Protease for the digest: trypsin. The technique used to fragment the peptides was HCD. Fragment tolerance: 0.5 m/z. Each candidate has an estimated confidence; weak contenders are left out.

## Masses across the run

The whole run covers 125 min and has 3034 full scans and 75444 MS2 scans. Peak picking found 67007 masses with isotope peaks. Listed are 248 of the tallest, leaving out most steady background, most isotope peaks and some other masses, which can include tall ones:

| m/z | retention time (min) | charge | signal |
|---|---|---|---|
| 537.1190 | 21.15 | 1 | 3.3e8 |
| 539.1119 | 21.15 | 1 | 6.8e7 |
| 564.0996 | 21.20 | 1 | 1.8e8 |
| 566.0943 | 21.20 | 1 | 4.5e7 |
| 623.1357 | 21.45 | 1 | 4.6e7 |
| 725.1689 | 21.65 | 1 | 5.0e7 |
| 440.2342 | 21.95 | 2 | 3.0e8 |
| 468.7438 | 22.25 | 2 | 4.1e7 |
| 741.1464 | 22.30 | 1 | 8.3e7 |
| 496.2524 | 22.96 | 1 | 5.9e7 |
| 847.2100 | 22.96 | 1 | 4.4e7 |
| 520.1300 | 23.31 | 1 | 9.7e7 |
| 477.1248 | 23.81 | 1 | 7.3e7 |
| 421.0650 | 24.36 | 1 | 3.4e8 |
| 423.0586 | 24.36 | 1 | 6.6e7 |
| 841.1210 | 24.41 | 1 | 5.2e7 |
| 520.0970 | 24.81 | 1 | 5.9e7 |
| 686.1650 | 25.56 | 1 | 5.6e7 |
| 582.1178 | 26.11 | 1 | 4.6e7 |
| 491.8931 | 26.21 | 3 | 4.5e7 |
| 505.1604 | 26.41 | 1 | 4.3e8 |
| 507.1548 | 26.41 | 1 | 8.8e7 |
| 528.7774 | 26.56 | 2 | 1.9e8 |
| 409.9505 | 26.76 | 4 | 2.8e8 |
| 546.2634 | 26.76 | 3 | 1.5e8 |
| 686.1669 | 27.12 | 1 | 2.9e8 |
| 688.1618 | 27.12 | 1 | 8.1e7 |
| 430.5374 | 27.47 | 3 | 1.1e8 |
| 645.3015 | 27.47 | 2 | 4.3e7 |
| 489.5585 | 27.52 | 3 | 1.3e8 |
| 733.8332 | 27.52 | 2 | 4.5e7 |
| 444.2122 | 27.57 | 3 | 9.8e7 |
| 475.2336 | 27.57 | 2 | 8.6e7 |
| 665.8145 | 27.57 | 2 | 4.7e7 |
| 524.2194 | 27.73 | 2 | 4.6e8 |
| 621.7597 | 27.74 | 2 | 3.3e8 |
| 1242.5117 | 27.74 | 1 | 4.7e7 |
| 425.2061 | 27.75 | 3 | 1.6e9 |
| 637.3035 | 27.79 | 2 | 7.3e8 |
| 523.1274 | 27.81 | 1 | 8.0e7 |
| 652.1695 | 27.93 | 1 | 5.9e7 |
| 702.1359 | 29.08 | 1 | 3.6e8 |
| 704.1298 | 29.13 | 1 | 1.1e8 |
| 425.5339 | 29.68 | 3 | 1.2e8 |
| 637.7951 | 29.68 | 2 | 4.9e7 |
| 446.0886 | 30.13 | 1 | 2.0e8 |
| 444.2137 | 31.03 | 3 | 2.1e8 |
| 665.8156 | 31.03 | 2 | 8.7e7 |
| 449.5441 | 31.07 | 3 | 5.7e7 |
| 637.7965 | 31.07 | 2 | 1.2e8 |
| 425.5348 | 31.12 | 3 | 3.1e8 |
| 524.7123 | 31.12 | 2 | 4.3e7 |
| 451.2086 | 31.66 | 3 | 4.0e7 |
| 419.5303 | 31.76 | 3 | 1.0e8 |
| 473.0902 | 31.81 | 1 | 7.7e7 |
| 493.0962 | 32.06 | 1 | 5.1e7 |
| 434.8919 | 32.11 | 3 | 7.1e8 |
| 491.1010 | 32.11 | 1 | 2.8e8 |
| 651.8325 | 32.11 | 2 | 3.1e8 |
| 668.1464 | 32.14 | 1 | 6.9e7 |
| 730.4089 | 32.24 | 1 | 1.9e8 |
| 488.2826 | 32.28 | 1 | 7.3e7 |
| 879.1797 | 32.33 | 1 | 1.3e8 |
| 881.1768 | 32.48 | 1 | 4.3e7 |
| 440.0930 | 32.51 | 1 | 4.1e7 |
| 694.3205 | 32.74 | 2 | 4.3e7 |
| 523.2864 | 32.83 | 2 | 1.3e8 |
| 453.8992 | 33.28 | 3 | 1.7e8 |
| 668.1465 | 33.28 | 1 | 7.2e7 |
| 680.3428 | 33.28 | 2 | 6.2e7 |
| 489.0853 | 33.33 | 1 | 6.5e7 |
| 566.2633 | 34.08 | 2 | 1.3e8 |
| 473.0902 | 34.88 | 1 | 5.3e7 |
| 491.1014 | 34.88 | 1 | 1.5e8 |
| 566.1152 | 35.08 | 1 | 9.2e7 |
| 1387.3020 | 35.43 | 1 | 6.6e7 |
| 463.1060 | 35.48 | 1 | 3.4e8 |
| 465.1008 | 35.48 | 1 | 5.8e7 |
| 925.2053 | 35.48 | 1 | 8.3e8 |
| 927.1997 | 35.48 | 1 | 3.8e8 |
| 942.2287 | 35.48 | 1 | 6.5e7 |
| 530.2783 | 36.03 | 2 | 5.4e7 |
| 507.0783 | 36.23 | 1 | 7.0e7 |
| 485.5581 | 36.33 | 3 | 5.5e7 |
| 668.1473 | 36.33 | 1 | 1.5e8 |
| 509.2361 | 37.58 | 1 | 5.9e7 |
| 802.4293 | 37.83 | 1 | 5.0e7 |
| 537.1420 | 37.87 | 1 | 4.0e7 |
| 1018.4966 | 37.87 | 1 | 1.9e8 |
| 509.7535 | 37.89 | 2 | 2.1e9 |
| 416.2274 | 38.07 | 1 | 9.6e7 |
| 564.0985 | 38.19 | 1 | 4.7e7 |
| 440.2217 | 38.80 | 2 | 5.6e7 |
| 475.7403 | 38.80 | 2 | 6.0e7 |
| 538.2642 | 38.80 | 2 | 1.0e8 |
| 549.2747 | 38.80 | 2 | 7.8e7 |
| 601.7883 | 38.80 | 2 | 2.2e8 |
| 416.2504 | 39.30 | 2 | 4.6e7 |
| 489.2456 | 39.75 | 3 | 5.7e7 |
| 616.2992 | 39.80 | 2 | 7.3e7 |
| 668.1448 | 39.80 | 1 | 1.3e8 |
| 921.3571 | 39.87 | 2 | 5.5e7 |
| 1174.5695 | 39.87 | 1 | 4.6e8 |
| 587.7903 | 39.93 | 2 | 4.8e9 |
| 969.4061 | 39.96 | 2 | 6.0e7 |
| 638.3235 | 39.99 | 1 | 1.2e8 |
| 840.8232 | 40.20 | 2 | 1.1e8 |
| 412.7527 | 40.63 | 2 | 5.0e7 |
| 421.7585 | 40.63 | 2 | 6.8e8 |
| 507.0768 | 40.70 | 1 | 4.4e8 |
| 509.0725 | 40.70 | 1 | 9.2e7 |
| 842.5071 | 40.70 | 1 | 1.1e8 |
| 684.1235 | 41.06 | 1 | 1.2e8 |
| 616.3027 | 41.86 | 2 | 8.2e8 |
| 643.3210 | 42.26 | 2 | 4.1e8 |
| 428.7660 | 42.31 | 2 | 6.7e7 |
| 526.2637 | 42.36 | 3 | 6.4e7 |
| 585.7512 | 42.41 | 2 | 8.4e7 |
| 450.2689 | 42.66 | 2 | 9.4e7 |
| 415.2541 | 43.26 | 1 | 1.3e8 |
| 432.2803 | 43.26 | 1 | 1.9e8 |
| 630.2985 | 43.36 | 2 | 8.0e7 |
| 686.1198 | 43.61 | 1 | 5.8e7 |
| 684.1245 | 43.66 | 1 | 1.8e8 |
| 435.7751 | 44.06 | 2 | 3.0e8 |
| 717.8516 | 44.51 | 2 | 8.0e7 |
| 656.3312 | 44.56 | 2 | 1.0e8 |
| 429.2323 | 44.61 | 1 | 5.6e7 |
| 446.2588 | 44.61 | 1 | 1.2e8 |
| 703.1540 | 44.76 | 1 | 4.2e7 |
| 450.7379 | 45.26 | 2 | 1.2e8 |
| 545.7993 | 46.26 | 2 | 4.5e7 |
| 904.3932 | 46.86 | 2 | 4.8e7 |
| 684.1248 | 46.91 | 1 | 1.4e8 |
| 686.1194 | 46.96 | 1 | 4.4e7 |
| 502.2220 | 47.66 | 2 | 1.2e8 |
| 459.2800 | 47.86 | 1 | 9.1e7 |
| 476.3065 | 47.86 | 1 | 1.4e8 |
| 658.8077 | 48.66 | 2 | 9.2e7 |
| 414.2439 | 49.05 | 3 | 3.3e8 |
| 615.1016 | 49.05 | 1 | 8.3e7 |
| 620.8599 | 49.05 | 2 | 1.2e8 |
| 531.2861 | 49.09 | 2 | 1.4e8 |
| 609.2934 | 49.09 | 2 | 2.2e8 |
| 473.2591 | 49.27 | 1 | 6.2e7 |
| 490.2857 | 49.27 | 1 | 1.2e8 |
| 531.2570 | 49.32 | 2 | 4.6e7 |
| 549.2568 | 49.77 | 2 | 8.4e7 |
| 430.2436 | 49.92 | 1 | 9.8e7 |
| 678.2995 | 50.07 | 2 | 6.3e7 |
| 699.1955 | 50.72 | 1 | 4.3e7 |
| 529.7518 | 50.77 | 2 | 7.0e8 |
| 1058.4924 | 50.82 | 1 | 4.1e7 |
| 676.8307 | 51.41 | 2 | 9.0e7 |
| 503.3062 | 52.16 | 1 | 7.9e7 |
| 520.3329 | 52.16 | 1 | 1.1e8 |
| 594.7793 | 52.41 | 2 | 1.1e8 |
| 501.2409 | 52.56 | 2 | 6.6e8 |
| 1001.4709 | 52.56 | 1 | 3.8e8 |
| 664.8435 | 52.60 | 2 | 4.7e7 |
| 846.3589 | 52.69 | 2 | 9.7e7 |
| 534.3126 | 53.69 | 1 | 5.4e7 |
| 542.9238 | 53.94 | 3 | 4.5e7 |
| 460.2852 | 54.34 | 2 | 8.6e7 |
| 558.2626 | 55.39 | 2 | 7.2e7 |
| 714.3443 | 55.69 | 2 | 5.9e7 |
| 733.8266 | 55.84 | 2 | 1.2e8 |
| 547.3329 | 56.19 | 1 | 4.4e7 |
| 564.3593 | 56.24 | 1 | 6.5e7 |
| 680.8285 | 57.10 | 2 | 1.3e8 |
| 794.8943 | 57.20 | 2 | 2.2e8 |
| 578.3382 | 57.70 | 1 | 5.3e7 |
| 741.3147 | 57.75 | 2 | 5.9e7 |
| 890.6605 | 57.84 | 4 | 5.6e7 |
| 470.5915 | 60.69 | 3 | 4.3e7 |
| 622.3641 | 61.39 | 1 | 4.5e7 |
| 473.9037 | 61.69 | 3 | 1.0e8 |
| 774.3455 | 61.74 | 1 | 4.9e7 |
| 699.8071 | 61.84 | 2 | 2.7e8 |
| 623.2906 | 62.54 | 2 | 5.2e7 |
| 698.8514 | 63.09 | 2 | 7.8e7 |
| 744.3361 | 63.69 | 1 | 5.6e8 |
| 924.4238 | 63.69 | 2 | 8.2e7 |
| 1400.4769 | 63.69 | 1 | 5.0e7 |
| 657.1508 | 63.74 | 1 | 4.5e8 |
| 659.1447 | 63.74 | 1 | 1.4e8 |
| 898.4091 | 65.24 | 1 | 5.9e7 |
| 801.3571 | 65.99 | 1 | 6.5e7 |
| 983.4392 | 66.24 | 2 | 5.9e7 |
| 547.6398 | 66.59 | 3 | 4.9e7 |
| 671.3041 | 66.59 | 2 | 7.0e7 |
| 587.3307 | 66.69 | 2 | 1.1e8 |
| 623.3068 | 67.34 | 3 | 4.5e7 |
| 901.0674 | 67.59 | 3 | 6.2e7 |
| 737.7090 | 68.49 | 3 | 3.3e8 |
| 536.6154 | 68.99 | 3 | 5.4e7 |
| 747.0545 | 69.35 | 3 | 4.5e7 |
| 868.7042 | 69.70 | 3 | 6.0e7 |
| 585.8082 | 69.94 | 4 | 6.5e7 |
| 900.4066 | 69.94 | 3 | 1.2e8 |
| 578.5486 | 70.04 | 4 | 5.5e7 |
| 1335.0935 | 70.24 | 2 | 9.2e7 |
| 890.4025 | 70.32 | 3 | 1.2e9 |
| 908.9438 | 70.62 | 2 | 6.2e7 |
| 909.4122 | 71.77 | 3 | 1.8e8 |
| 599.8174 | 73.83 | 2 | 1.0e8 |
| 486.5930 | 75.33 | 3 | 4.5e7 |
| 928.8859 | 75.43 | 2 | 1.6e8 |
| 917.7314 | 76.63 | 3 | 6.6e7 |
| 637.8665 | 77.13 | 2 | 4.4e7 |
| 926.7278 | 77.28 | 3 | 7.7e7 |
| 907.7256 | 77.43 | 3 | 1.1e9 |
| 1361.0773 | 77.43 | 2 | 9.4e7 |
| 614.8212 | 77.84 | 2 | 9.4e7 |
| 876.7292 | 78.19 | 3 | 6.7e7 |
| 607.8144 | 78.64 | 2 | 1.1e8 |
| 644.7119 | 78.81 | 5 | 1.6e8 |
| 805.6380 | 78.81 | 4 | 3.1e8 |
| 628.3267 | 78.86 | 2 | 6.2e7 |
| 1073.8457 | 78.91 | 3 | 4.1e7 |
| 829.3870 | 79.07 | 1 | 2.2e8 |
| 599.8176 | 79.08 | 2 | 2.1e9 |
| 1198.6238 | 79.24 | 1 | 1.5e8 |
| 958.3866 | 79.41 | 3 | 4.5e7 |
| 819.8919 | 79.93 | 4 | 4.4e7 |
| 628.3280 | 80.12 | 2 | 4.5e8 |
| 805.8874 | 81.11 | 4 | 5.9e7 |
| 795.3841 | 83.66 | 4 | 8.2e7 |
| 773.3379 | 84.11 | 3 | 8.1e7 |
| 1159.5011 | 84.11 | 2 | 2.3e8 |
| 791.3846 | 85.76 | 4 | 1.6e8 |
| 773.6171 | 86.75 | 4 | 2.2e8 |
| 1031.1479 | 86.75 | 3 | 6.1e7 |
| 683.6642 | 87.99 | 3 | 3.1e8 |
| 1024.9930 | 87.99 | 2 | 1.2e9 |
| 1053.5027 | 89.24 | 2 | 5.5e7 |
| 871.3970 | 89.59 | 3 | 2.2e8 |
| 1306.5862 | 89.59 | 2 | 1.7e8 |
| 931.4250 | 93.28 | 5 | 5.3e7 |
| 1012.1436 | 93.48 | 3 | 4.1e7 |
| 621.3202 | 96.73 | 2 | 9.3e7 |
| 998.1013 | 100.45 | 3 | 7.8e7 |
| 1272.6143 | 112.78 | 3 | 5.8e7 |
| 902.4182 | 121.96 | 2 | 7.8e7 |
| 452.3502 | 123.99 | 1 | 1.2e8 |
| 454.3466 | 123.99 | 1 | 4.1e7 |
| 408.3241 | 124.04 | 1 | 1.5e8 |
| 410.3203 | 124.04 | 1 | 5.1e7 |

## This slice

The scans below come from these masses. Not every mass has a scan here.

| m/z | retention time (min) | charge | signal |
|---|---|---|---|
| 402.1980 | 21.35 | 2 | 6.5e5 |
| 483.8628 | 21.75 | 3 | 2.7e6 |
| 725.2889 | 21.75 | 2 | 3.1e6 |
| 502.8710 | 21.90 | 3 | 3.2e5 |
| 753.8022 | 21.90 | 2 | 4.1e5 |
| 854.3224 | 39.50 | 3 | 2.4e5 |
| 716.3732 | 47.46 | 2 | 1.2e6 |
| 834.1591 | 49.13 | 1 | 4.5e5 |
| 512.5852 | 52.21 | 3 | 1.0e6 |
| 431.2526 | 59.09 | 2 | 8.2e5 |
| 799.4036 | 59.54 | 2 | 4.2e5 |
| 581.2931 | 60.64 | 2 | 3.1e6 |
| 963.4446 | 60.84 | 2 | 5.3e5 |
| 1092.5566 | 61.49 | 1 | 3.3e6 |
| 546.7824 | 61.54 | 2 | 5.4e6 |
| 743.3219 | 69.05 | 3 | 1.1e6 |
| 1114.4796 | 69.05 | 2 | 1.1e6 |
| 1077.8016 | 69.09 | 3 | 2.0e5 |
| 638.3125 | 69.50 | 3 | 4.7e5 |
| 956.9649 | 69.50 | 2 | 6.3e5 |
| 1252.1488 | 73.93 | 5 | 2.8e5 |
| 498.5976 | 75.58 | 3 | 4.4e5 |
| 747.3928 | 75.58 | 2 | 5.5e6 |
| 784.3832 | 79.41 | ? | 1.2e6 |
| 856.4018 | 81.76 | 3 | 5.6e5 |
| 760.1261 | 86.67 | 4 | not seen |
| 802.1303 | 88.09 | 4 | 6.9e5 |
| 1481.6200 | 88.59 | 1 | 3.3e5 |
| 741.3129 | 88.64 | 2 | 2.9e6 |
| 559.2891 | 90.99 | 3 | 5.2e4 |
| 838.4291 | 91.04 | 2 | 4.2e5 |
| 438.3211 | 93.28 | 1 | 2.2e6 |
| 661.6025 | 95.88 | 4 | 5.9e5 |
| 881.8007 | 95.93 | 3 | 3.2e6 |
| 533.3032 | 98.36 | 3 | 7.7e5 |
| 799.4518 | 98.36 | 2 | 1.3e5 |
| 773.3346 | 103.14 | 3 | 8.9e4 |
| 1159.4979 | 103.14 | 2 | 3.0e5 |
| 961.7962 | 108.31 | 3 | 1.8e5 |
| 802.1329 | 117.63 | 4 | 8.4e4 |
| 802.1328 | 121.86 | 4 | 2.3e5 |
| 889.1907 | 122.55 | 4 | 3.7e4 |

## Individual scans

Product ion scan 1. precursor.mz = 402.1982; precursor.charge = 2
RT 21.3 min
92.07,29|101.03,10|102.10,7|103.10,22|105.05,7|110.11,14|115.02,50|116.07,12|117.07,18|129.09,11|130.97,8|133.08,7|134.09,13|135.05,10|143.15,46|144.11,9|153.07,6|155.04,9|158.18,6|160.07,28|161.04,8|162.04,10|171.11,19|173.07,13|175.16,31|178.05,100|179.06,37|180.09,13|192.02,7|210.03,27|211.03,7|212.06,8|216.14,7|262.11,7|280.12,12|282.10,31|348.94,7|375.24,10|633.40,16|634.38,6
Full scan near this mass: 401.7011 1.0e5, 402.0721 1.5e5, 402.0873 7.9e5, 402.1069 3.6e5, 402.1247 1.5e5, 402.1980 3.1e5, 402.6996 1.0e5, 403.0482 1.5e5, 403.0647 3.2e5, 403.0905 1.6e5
Peak labels:
a2	143.15
b2-H2O	153.07
y1-NH3	158.18
b2	171.11
y1	175.16
b3-H2O	282.10
y3	375.24
y5	633.40
y5 iso1	634.38
First choice: AVEEAER (80%)

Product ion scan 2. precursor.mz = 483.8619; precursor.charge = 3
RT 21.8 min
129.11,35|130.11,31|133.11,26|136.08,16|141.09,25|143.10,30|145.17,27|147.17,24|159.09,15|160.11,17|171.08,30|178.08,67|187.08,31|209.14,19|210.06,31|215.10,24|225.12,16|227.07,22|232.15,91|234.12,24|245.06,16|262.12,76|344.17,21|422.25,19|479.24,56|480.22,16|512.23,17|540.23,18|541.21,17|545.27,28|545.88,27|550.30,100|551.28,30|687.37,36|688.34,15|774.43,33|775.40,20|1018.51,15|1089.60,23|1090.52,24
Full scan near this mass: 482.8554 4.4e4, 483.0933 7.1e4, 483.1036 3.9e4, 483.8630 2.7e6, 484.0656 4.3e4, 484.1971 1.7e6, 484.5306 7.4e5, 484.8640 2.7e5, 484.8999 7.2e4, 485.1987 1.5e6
Peak labels:
y1-H2O	129.11
y1	147.17
a2	234.12
b2 or y2	262.12
y6^2	344.17
y3	422.25
y4	479.24
y4 iso1	480.22
y10^2	545.27
y5	550.30
y5 iso1	551.28
y6	687.37
y6 iso1	688.34
y7	774.43
y7 iso1	775.40
y9	1018.51
y10	1089.60
First choice: TC[Carbamidomethyl]VADESHAGC[Carbamidomethyl]DK (98%)

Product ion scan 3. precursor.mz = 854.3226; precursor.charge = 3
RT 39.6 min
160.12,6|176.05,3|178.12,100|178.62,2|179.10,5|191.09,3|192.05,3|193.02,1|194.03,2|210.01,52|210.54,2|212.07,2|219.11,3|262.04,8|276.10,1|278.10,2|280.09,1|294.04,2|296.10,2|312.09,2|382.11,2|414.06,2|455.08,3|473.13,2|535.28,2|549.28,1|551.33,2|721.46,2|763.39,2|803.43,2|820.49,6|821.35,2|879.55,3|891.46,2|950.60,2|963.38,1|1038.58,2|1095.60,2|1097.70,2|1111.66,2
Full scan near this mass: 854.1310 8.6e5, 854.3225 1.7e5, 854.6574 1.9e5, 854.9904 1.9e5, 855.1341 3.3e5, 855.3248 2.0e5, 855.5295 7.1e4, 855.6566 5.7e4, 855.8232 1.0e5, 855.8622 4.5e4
Peak labels:
y7	820.49
y7 iso1	821.35
First choice: GRC[Carbamidomethyl]DEGQC[Carbamidomethyl]VC[Carbamidomethyl]DEGFAGPDC[Carbamidomethyl]SER (90%)

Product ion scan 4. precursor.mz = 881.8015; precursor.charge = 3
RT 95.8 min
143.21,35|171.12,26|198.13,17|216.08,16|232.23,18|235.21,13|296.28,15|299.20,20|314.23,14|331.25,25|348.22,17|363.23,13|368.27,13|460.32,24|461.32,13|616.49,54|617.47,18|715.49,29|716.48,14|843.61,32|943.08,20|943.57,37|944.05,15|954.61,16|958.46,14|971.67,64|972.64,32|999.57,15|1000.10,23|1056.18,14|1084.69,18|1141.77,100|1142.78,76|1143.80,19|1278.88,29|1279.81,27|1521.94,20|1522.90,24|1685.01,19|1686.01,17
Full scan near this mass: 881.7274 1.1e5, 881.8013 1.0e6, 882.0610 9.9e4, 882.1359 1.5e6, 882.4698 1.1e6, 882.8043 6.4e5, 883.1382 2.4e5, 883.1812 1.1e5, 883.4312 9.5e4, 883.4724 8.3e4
Peak labels:
a2	143.21
b2	171.12
y2	232.23
b3	299.20
y3-NH3	314.23
y3	331.25
b4-H2O	368.27
y4	460.32
y6	616.49
y6 iso1	617.47
y7	715.49
y7 iso1	716.48
y8	843.61
y17^2	943.08
y9-NH3	954.61
y9	971.67
y9 iso1	972.64
y18^2	999.57
y19^2	1056.18
y10	1084.69
y11	1141.77
y11 iso1	1142.78
y12	1278.88
y12 iso1	1279.81
y14	1521.94
y14 iso1	1522.90
y15	1685.01
y15 iso1	1686.01
First choice: GIQSFLLSIYNEHGIQQVGVEVGR (99%)

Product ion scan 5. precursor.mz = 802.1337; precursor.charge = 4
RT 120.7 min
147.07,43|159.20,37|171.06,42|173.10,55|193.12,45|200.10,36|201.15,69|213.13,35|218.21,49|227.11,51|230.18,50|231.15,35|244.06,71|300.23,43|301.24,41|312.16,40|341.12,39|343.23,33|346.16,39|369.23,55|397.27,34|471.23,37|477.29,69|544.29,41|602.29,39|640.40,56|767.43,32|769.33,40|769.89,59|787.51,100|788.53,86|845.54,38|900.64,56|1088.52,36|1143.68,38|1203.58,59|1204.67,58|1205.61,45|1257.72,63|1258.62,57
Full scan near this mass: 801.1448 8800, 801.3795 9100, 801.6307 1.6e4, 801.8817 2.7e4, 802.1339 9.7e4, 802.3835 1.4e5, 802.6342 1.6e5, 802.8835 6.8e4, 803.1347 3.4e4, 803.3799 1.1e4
Peak labels: nothing assigned
First choice: no peptide assigned

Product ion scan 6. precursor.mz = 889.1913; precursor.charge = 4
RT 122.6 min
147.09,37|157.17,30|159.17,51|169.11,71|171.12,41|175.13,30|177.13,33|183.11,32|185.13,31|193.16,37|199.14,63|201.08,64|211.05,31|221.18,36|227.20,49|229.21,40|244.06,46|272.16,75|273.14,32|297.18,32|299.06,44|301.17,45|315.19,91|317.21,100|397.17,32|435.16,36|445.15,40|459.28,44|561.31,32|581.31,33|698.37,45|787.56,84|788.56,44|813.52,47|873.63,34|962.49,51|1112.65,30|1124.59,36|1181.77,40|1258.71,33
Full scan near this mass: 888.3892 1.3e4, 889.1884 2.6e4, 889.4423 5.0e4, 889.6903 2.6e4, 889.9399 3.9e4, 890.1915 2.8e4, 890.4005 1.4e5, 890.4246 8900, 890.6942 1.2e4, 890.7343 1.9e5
Peak labels: nothing assigned
First choice: no peptide assigned

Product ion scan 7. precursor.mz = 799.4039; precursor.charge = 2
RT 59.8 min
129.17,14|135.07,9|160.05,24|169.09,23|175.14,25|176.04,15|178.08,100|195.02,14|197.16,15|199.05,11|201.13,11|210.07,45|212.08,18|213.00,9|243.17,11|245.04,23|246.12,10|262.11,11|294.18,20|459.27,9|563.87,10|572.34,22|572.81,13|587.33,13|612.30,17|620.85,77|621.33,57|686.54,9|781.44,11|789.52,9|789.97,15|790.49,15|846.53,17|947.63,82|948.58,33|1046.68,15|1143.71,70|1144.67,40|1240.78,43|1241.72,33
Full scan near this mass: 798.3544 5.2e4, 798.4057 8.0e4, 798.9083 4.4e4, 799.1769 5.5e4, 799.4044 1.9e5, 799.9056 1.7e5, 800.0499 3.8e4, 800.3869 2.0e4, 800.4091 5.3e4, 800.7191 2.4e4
Peak labels:
y1	175.14
b2	245.04
y4	459.27
y10^2	572.34
y5	587.33
y11^2	620.85
y6	686.54
precursor-H2O^2	790.49
y7	846.53
y8	947.63
y8 iso1	948.58
y9	1046.68
y10	1143.71
y10 iso1	1144.67
y11	1240.78
y11 iso1	1241.72
First choice: EDIPPVTC[Carbamidomethyl]VQNGLR (99%)

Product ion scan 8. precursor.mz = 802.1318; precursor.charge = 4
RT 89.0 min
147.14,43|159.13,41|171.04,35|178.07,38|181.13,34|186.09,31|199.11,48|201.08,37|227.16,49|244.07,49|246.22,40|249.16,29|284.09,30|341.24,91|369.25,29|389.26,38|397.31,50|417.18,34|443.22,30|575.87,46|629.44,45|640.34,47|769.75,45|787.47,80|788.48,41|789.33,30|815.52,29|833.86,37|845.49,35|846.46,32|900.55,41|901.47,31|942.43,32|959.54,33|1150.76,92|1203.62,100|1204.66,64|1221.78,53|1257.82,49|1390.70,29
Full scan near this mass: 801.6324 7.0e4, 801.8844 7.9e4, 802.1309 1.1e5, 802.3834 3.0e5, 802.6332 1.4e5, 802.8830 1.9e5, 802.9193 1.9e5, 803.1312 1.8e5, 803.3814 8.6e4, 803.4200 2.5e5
Peak labels:
y1	147.14
y3^2	159.13
y2-H2O	186.09
b16^3	640.34
y15^2	815.52
b14^2	845.49
b8 or b16^2	959.54
b10	1203.62
b10 iso1	1204.66
y24^2	1390.70
First choice: YGGFMKKM[Oxidation]DELYPLEVEEEANGGE[Carbamidomethyl]VLGK (15%) or MADAAATAGAAGSGTRSGSKQSTNPADNYHLAR (5%)

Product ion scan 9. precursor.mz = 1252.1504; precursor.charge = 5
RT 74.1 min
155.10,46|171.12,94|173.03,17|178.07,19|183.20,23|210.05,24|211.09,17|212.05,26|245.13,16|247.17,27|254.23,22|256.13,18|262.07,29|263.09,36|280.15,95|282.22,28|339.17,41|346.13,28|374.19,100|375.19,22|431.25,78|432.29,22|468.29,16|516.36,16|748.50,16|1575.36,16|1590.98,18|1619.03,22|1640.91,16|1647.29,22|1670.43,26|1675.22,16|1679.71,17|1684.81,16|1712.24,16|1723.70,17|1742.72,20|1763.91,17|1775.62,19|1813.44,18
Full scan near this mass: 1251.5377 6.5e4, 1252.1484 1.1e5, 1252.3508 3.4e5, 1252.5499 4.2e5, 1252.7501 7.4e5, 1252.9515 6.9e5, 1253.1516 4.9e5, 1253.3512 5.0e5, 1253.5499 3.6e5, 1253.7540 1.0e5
Peak labels: nothing assigned
First choice: no reliable match

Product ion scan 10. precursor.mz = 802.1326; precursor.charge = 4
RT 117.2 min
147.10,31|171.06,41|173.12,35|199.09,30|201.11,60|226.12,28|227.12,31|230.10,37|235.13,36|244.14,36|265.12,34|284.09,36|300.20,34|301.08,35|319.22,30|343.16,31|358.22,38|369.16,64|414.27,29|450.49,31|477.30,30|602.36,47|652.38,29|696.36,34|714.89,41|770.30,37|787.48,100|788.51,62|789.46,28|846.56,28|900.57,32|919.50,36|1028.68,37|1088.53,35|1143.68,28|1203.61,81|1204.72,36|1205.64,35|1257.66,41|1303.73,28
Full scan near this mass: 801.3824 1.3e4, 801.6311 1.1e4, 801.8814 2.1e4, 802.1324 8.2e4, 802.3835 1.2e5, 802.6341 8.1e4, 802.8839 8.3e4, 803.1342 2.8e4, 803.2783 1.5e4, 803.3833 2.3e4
Peak labels: nothing assigned
First choice: none found

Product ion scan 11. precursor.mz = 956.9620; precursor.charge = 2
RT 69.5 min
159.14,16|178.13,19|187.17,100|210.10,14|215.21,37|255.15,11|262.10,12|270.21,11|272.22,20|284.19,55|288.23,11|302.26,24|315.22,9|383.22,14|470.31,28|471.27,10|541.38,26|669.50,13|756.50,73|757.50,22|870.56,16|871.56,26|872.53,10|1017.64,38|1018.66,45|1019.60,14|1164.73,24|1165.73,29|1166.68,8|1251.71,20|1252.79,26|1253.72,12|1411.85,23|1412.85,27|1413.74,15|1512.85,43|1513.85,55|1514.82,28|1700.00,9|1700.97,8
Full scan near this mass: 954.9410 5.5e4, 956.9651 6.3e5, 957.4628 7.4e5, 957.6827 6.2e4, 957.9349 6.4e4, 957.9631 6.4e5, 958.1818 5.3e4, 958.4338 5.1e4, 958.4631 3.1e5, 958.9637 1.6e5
Peak labels:
a2	187.17
b2	215.21
y2-NH3	255.15
y2	272.22
b3-H2O	284.19
b3	302.26
b4-H2O	383.22
y4	470.31
y4 iso1	471.27
y5	541.38
y6	669.50
y7	756.50
y7 iso1	757.50
y8	870.56
y9	1017.64
y10	1164.73
y11	1251.71
y12	1411.85
y13	1512.85
First choice: TISVTC[Carbamidomethyl]SFFNSQAPTPR (99%)

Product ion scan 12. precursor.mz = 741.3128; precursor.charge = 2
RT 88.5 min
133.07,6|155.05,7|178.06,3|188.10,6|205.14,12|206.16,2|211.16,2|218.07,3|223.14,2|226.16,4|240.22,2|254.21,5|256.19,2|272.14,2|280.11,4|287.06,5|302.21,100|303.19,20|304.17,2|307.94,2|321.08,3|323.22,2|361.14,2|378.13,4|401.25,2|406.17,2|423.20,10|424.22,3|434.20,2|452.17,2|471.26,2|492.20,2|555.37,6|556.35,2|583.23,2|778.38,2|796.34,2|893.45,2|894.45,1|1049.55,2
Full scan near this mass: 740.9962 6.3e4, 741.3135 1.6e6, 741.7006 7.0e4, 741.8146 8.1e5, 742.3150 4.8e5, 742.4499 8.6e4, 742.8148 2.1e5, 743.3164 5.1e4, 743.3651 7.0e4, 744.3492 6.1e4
Peak labels:
y1-NH3	188.10
y1	205.14
b2	218.07
y2	302.21
b3	378.13
y3	401.25
y5	555.37
y5 iso1	556.35
First choice: GC[Carbamidomethyl]C[Carbamidomethyl]FDSSIPGVPW (99%)

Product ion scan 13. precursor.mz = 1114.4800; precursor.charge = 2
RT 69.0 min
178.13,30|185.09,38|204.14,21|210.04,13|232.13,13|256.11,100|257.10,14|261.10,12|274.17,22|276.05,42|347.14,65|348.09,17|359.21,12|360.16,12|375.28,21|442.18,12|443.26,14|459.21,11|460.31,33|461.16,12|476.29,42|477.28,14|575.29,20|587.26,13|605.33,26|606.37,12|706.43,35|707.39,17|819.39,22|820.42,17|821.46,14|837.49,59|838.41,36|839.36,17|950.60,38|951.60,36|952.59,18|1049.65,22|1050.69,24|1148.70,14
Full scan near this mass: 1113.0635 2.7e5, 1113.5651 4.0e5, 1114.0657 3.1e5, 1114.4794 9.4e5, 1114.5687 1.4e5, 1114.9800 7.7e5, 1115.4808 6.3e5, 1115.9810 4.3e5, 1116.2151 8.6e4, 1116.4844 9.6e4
Peak labels:
y2	261.10
b2	276.05
b3	347.14
y3	375.28
b4-H2O	442.18
b4-NH3	443.26
y4-NH3	459.21
b4	460.31
b4 iso1	461.16
y4	476.29
y4 iso1	477.28
b5	575.29
y5-H2O	587.26
y5	605.33
y5 iso1	606.37
y6	706.43
y6 iso1	707.39
b7	819.39
y7	837.49
y7 iso1	838.41
y8	950.60
y9	1049.65
y10	1148.70
First choice: DC[Carbamidomethyl]ALDEDTC[Carbamidomethyl]VVIMTETNNK (99%)

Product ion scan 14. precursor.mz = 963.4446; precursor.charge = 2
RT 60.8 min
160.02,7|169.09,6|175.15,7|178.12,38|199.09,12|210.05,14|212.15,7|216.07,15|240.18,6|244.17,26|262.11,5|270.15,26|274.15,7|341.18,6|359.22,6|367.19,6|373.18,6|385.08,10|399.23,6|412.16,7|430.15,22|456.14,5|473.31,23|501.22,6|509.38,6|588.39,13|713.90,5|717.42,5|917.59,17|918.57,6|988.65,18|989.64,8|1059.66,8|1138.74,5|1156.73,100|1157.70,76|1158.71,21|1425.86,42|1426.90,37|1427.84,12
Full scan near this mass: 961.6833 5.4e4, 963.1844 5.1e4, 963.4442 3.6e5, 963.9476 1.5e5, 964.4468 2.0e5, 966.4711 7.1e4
Peak labels:
y1	175.15
a2	216.07
b2	244.17
y3-H2O	341.18
y3	359.22
b3	373.18
b4-H2O	412.16
b4	430.15
y4 or a5	473.31
b5	501.22
y5	588.39
y6	717.42
y8	917.59
y8 iso1	918.57
y9	988.65
y9 iso1	989.64
y10	1059.66
y11-H2O	1138.74
y11	1156.73
y11 iso1	1157.70
y14	1425.86
y14 iso1	1426.90
First choice: [Carbamidomethyl]-GEEGAPGDPAASLEDNLAR (65%) or GE[Carbamidomethyl]EGAPGDPAASLEDNLAR (5%)

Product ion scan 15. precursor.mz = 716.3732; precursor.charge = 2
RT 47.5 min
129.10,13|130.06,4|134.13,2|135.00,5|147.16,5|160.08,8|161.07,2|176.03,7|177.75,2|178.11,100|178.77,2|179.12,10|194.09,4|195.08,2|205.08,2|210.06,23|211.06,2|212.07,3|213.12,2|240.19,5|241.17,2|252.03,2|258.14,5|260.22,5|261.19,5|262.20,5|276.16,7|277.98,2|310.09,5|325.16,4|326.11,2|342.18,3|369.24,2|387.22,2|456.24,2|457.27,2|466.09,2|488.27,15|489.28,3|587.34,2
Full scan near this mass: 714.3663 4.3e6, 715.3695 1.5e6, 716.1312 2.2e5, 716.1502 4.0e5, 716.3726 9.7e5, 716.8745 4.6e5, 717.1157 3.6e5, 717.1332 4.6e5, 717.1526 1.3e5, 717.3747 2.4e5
Peak labels:
y1-H2O	129.10
y1	147.16
b2-H2O	240.19
y2	276.16
b3-H2O	369.24
b3	387.22
y4 or b4	488.27
y5	587.34
First choice: EKETMIIVPDEK (90%)

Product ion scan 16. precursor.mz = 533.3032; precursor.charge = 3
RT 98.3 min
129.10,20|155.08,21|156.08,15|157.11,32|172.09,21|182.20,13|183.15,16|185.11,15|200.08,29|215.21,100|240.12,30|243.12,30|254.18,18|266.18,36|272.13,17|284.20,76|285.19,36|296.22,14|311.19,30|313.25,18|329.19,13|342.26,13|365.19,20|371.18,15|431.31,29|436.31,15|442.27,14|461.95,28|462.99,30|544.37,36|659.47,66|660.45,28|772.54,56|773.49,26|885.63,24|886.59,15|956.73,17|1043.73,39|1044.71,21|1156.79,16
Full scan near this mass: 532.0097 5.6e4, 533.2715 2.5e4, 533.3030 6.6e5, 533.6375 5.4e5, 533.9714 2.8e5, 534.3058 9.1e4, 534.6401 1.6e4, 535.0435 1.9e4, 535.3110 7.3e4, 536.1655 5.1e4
Peak labels:
y1-H2O	129.10
a2	215.21
b2	243.12
y2-H2O	266.18
y2	284.20
y7^3	296.22
b3	371.18
y3	431.31
b4	442.27
y4	544.37
y5	659.47
y5 iso1	660.45
y6	772.54
y6 iso1	773.49
y7	885.63
y7 iso1	886.59
y8	956.73
y9	1043.73
y9 iso1	1044.71
y10	1156.79
First choice: LEQAISALIDLFHK (99%)

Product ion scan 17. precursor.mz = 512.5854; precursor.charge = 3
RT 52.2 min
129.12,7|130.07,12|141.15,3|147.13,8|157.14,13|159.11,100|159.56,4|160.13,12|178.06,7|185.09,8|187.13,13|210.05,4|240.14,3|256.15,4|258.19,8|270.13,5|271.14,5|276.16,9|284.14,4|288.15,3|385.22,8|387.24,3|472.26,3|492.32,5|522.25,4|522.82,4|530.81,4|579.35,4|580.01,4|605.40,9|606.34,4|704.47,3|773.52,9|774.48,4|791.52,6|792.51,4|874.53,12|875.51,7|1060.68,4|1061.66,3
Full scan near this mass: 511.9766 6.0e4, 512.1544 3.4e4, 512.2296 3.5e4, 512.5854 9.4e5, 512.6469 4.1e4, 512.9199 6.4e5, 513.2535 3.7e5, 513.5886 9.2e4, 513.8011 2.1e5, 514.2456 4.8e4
Peak labels:
y1-H2O	129.12
y1-NH3 or b2^2	130.07
y1	147.13
b2-H2O	240.14
b2	258.19
y2	276.16
y3-H2O	387.24
y5-H2O	605.40
y13^2	704.47
First choice: KEPPVYAAGSMEEK (90%)

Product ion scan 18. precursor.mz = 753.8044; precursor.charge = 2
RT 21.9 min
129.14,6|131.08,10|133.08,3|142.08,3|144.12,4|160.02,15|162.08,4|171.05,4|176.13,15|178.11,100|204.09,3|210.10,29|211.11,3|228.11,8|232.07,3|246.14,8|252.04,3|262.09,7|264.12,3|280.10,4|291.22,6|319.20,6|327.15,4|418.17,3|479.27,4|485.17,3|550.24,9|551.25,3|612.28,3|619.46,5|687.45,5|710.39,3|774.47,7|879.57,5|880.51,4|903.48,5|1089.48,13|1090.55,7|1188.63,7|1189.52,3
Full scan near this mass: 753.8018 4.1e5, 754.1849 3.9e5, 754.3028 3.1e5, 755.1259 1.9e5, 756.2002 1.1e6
Relative to scan 2, this peptide measures about 57.03 Da heavier. Shared peaks include scan 2's y4, y5, y6, y7 and y10.
Peak labels:
y1-H2O	129.14
a1	131.08
y2	262.09
a2	291.22
b2	319.20
b3	418.17
y4	479.27
y5	550.24
y5 iso1	551.25
y6	687.45
y7	774.47
y8	903.48
y10	1089.48
y10 iso1	1090.55
y11	1188.63
y11 iso1	1189.52
First choice: [Carbamidomethyl]-TC[Carbamidomethyl]VADESHAGC[Carbamidomethyl]DK (85%)

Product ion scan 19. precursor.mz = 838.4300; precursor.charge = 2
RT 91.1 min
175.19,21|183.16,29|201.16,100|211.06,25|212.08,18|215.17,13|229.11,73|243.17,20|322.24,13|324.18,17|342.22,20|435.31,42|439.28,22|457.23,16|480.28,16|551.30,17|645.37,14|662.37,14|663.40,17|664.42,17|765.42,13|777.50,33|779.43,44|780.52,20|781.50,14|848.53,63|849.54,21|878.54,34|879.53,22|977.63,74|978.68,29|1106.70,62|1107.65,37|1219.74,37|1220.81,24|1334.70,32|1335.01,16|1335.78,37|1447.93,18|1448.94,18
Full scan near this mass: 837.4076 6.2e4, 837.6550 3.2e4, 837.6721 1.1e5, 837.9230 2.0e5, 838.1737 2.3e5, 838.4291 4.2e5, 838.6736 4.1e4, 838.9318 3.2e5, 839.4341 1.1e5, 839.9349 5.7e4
Peak labels:
y1	175.19
a2	201.16
b2-H2O	211.06
b2	229.11
y2	322.24
b3-H2O	324.18
b3	342.22
y3	435.31
b4-H2O	439.28
b4	457.23
y8-H2O^2	480.28
y5-H2O	645.37
y5	663.40
y6	777.50
y7	848.53
y7 iso1	849.54
y8	977.63
y8 iso1	978.68
y9	1106.70
y9 iso1	1107.65
y10	1219.74
y10 iso1	1220.81
y11	1334.70
y12	1447.93
y12 iso1	1448.94
First choice: EVLDLEEANLDLFR (99%)

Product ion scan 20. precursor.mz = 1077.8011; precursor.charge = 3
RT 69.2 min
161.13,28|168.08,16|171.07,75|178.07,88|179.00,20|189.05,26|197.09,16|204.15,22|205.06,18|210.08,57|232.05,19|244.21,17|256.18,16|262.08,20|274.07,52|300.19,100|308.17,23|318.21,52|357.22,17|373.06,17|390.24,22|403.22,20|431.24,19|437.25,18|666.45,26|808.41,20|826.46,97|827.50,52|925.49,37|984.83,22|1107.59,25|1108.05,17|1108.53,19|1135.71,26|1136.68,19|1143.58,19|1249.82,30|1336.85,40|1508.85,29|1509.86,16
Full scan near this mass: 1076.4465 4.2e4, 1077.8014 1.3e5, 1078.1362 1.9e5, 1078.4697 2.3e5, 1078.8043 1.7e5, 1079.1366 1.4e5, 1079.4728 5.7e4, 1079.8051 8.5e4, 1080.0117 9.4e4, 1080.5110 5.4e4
Peak labels:
a2	161.13
b2-H2O	171.07
b2	189.05
y2-H2O	244.21
y2	262.08
b3-H2O	300.19
b3	318.21
y3	390.24
a4	403.22
b4	431.24
y5	666.45
y6-H2O	808.41
y6	826.46
y6 iso1	827.50
y7	925.49
y21^2	1107.59
y9	1135.71
y9 iso1	1136.68
y11	1249.82
y12	1336.85
y14	1508.85
y14 iso1	1509.86
First choice: STELC[Carbamidomethyl]AGDLAGGTDSC[Carbamidomethyl]QGDSGGPLVC[Carbamidomethyl]FEKDK (90%)

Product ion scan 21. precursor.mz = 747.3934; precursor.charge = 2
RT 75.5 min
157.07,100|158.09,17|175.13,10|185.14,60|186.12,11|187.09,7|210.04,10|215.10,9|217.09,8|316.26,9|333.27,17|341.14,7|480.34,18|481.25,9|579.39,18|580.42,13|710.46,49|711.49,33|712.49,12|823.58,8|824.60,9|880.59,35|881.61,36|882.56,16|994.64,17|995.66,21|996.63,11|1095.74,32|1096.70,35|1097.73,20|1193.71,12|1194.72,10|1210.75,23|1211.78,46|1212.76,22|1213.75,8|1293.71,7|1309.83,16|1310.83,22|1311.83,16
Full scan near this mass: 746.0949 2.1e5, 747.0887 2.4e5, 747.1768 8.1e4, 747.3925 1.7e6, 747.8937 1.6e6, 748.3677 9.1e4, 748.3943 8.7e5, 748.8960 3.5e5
Peak labels:
a2 or y1-H2O	157.07
y1	175.13
b2	185.14
y3-NH3	316.26
y3	333.27
y4	480.34
y5	579.39
y6	710.46
y7	823.58
y8	880.59
y9	994.64
y10	1095.74
y11-NH3	1193.71
y11-NH3 iso1	1194.72
y11	1210.75
y12	1309.83
First choice: AIVDTNGIMVFGTR (99%)

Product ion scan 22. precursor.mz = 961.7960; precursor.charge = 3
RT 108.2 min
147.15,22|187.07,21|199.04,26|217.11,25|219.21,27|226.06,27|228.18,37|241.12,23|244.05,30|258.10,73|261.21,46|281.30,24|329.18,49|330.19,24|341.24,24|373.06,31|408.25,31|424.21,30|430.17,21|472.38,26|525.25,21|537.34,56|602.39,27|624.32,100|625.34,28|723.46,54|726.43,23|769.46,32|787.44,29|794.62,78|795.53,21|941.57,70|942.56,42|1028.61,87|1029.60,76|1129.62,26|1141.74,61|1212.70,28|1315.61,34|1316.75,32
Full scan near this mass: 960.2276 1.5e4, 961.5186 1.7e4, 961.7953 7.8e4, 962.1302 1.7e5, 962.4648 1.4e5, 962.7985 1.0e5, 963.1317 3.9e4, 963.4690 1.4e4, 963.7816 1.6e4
Peak labels:
y1	147.15
b3	228.18
y2	261.21
b4	341.24
y3	408.25
b5	472.38
y4	537.34
y5	624.32
y5 iso1	625.34
y6	723.46
y13-H2O^2	726.43
b8-H2O	769.46
b8	787.44
y7	794.62
y7 iso1	795.53
y8	941.57
y9	1028.61
b11	1129.62
y10	1141.74
y11	1212.70
b13	1315.61
b13 iso1	1316.75
First choice: LGGLMEADVNEEGVQEALSFAVSEFNK (99%)

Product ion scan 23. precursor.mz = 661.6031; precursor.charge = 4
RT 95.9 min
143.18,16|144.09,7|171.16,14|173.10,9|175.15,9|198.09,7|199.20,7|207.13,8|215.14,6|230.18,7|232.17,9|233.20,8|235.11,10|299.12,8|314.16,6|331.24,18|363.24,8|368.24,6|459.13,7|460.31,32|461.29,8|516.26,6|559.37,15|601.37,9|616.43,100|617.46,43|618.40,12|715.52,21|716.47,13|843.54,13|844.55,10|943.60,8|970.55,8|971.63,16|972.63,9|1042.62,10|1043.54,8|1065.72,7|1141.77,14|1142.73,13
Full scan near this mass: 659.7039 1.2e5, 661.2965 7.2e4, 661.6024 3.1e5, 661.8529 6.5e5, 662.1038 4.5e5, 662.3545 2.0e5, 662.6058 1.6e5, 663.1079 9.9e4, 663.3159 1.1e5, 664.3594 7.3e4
Same neutral mass as scan 4, at another charge and at about the same time. Recurring here: that scan's y2, y3, y4, y6, y7, y8, y9 and y11.
Peak labels:
a2	143.18
b2	171.16
y1	175.15
y2-NH3	215.14
y2	232.17
b3	299.12
y3-NH3	314.16
y3	331.24
b4-H2O	368.24
y4	460.31
y4 iso1	461.29
b5-NH3	516.26
y5	559.37
y6	616.43
y6 iso1	617.46
y7	715.52
y7 iso1	716.47
y8	843.54
y9	971.63
y9 iso1	972.63
y11	1141.77
First choice: GIQSFLLSIYNEHGIQQVGVEVGR (99%)

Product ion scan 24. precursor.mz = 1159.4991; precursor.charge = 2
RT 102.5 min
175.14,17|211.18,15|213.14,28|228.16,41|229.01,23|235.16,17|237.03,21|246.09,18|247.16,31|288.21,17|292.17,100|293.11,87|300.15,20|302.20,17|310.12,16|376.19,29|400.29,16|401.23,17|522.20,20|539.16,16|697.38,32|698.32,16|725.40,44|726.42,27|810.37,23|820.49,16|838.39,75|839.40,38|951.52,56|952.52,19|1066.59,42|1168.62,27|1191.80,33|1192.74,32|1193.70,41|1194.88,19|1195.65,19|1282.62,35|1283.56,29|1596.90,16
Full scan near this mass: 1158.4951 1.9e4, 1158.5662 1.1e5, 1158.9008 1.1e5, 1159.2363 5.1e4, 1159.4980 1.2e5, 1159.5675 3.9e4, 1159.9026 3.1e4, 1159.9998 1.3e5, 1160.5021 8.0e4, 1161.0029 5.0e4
Peak labels:
y2-H2O	292.17
y2	310.12
b5-NH3	522.20
b5	539.16
a6	697.38
b6	725.40
a7	810.37
b7-H2O	820.49
b7	838.39
b7 iso1	839.40
b8	951.52
b8 iso1	952.52
b9	1066.59
b11	1282.62
b11 iso1	1283.56
First choice: GNDDHWIIDTDYETYAVQY (90%)

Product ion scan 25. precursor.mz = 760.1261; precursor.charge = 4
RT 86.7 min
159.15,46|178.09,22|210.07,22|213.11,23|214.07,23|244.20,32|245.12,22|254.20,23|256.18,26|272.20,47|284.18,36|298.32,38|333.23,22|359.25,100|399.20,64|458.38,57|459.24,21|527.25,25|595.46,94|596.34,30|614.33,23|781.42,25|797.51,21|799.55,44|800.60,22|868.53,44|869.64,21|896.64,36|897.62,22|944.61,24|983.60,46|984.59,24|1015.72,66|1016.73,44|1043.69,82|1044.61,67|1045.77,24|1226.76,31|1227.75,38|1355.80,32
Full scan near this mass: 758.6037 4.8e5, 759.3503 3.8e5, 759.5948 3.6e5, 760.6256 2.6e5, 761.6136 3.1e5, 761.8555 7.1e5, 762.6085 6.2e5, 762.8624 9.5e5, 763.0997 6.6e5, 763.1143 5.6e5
Peak labels:
Imm-W	159.15
y2-H2O	254.20
y2	272.20
y5^2	298.32
y3	359.25
b7^2	399.20
y4	458.38
y4 iso1	459.24
y5	595.46
y5 iso1	596.34
y7	781.42
b7	797.51
y8	868.53
y8 iso1	869.64
b8	944.61
y9	983.60
y9 iso1	984.59
a9	1015.72
b9	1043.69
b9 iso1	1044.61
y11	1226.76
y12	1355.80
First choice: FPDALRPFVPWDQLENEDSSVHVSPR (99%)

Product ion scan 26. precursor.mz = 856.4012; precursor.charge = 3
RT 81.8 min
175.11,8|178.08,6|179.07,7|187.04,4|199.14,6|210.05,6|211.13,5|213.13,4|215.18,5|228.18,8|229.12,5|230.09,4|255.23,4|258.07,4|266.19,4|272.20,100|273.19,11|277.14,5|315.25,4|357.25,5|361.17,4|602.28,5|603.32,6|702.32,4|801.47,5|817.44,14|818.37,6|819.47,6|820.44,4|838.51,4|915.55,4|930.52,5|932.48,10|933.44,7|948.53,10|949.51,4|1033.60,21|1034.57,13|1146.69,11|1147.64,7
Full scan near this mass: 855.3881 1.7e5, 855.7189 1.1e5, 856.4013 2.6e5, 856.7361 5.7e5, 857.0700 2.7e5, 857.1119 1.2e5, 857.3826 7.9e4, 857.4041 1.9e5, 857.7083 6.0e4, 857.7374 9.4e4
Peak labels:
y1	175.11
b2	228.18
y2-NH3	255.23
y2	272.20
b3	357.25
y5	602.28
y7	817.44
b7	819.47
b8-H2O	930.52
y8	932.48
y8 iso1	933.44
b8	948.53
b8 iso1	949.51
y9 or a9	1033.60
y10	1146.69
y10 iso1	1147.64
First choice: VQEFESVELSC[Carbamidomethyl]IITDSQTNDPR (99%)

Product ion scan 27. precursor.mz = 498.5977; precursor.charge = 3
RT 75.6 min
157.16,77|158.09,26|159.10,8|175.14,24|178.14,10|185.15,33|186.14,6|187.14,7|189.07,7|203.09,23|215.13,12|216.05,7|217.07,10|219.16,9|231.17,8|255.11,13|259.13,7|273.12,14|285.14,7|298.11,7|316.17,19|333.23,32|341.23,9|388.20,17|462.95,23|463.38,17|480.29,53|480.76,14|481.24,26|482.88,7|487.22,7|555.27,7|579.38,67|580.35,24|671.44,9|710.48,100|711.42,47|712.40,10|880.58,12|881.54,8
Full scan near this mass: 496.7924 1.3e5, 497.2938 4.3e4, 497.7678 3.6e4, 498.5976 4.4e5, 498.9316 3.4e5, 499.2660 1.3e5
The same neutral mass as scan 21, at another charge and at about the same time. Recurring here: that scan's b2, y1, y3, y4, y5, y6 and y8.
Peak labels:
a2 or y1-H2O	157.16
y1	175.14
b2	185.15
y2-NH3	259.13
y3-NH3	316.17
y3	333.23
y4	480.29
y5	579.38
y5 iso1	580.35
b7	671.44
y6	710.48
y6 iso1	711.42
y8	880.58
y8 iso1	881.54
First choice: AIVDTNGIMVFGTR (99%)

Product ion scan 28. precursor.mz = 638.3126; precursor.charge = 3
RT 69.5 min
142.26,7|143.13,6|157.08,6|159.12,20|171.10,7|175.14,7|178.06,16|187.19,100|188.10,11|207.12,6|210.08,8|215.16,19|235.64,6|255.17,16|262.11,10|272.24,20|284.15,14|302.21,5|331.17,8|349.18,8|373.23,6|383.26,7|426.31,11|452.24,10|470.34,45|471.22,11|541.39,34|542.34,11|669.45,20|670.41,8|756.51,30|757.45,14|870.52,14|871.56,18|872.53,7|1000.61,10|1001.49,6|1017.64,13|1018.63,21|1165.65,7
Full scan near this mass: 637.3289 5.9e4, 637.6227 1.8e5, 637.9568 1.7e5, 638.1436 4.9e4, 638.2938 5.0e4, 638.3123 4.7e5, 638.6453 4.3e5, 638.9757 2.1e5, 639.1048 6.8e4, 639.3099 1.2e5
Same neutral mass as scan 11, in a different charge state and at about the same time. Shared peaks include scan 11's b3, y2, y4, y5, y6, y7, y8 and y9.
Peak labels:
y1	175.14
a2	187.19
b2	215.16
y4^2	235.64
y2-NH3	255.17
y2	272.24
b3-H2O	284.15
b3	302.21
y3	373.23
b4-H2O	383.26
y4-H2O	452.24
y4	470.34
y4 iso1	471.22
y5	541.39
y5 iso1	542.34
y6	669.45
y6 iso1	670.41
y7	756.51
y7 iso1	757.45
y8	870.52
y9	1017.64
First choice: TISVTC[Carbamidomethyl]SFFNSQAPTPR (99%)

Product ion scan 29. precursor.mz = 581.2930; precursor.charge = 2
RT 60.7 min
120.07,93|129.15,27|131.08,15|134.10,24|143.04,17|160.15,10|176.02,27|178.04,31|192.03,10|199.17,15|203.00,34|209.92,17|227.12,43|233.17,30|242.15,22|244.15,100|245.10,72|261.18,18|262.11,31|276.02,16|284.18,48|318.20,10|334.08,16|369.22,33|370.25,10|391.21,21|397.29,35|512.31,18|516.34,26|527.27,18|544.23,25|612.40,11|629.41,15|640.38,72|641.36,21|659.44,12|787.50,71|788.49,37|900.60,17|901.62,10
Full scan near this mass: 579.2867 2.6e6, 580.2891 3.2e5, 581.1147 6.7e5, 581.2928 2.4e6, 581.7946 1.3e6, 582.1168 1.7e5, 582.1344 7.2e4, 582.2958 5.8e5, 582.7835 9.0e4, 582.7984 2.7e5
Peak labels:
Imm-F	120.07
y1	134.10
b2-NH3	227.12
b2	244.15
y2	262.11
b5	527.27
a6	612.40
b6	640.38
b6 iso1	641.36
b7	787.50
b7 iso1	788.49
b8	900.60
b8 iso1	901.62
First choice: KDPEGLFLQD (99%)

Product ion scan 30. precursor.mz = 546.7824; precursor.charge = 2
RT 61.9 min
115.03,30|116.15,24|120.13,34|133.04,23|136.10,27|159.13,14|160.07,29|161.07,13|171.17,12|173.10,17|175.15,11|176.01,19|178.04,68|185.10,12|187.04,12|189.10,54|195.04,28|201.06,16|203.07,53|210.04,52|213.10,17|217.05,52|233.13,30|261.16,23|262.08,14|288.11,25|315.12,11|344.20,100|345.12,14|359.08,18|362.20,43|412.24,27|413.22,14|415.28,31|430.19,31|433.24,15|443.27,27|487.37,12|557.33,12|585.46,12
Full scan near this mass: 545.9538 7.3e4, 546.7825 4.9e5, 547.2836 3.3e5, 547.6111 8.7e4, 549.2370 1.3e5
Peak labels:
Imm-Y	136.10
y2-H2O	185.10
a2	189.10
y2	203.07
b2	217.05
b3	288.11
b4	359.08
b5-H2O	412.24
b5	430.19
First choice: SEAAAPYTVLA (99%)

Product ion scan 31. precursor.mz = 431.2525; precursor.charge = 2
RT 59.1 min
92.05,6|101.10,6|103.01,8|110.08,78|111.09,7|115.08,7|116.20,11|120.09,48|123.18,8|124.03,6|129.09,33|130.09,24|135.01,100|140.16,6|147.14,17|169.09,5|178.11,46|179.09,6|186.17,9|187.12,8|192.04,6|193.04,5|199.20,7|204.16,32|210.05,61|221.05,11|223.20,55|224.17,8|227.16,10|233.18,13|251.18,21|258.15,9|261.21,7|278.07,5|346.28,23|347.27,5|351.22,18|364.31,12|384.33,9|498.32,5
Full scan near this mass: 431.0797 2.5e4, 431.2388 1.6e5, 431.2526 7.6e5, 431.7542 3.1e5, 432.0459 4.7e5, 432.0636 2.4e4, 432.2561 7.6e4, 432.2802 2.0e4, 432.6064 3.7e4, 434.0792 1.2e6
Peak labels:
Imm-F	120.09
y1-H2O	129.09
y1	147.14
y2-H2O	186.17
y2	204.16
a2	223.20
b2-H2O	233.18
b2	251.18
b3-H2O	346.28
y3	351.22
b3	364.31
y4	498.32
First choice: HILFFGK (99%)

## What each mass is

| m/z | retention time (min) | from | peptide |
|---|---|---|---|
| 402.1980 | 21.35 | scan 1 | AVEEAER (uncertain) |
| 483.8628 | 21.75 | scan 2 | TC[Carbamidomethyl]VADESHAGC[Carbamidomethyl]DK |
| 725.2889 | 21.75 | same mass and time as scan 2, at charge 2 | TC[Carbamidomethyl]VADESHAGC[Carbamidomethyl]DK |
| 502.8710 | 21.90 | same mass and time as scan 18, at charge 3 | [Carbamidomethyl]-TC[Carbamidomethyl]VADESHAGC[Carbamidomethyl]DK |
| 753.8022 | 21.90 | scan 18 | [Carbamidomethyl]-TC[Carbamidomethyl]VADESHAGC[Carbamidomethyl]DK |
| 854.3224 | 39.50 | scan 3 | GRC[Carbamidomethyl]DEGQC[Carbamidomethyl]VC[Carbamidomethyl]DEGFAGPDC[Carbamidomethyl]SER |
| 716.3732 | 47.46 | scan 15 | EKETMIIVPDEK |
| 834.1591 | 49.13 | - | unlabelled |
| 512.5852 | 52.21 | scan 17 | KEPPVYAAGSMEEK |
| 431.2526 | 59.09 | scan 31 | HILFFGK |
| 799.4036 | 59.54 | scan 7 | EDIPPVTC[Carbamidomethyl]VQNGLR |
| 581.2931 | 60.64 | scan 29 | KDPEGLFLQD |
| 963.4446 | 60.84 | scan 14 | [Carbamidomethyl]-GEEGAPGDPAASLEDNLAR (uncertain) |
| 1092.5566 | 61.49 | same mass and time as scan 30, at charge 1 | SEAAAPYTVLA |
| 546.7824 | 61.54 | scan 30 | SEAAAPYTVLA |
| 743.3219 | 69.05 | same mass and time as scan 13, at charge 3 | DC[Carbamidomethyl]ALDEDTC[Carbamidomethyl]VVIMTETNNK |
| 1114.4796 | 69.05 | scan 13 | DC[Carbamidomethyl]ALDEDTC[Carbamidomethyl]VVIMTETNNK |
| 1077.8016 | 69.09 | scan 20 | STELC[Carbamidomethyl]AGDLAGGTDSC[Carbamidomethyl]QGDSGGPLVC[Carbamidomethyl]FEKDK |
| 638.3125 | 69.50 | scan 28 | TISVTC[Carbamidomethyl]SFFNSQAPTPR |
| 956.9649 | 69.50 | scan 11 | TISVTC[Carbamidomethyl]SFFNSQAPTPR |
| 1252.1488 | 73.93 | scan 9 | unlabelled |
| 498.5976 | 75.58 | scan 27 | AIVDTNGIMVFGTR |
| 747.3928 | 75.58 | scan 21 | AIVDTNGIMVFGTR |
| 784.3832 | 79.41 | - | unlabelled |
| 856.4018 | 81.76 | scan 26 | VQEFESVELSC[Carbamidomethyl]IITDSQTNDPR |
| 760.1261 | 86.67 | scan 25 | FPDALRPFVPWDQLENEDSSVHVSPR |
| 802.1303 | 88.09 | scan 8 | YGGFMKKM[Oxidation]DELYPLEVEEEANGGE[Carbamidomethyl]VLGK (only a guess) |
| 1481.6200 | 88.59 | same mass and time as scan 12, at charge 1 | GC[Carbamidomethyl]C[Carbamidomethyl]FDSSIPGVPW |
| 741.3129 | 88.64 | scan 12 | GC[Carbamidomethyl]C[Carbamidomethyl]FDSSIPGVPW |
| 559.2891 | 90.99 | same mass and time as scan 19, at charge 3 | EVLDLEEANLDLFR |
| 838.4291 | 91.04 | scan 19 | EVLDLEEANLDLFR |
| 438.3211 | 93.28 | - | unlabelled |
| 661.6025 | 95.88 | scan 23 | GIQSFLLSIYNEHGIQQVGVEVGR |
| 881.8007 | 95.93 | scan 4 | GIQSFLLSIYNEHGIQQVGVEVGR |
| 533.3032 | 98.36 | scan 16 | LEQAISALIDLFHK |
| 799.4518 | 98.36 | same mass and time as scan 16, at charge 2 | LEQAISALIDLFHK |
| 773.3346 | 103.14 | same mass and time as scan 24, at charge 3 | GNDDHWIIDTDYETYAVQY |
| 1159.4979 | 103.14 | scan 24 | GNDDHWIIDTDYETYAVQY |
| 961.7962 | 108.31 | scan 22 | LGGLMEADVNEEGVQEALSFAVSEFNK |
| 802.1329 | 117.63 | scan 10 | unlabelled |
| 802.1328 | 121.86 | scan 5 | unlabelled |
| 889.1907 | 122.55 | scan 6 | unlabelled |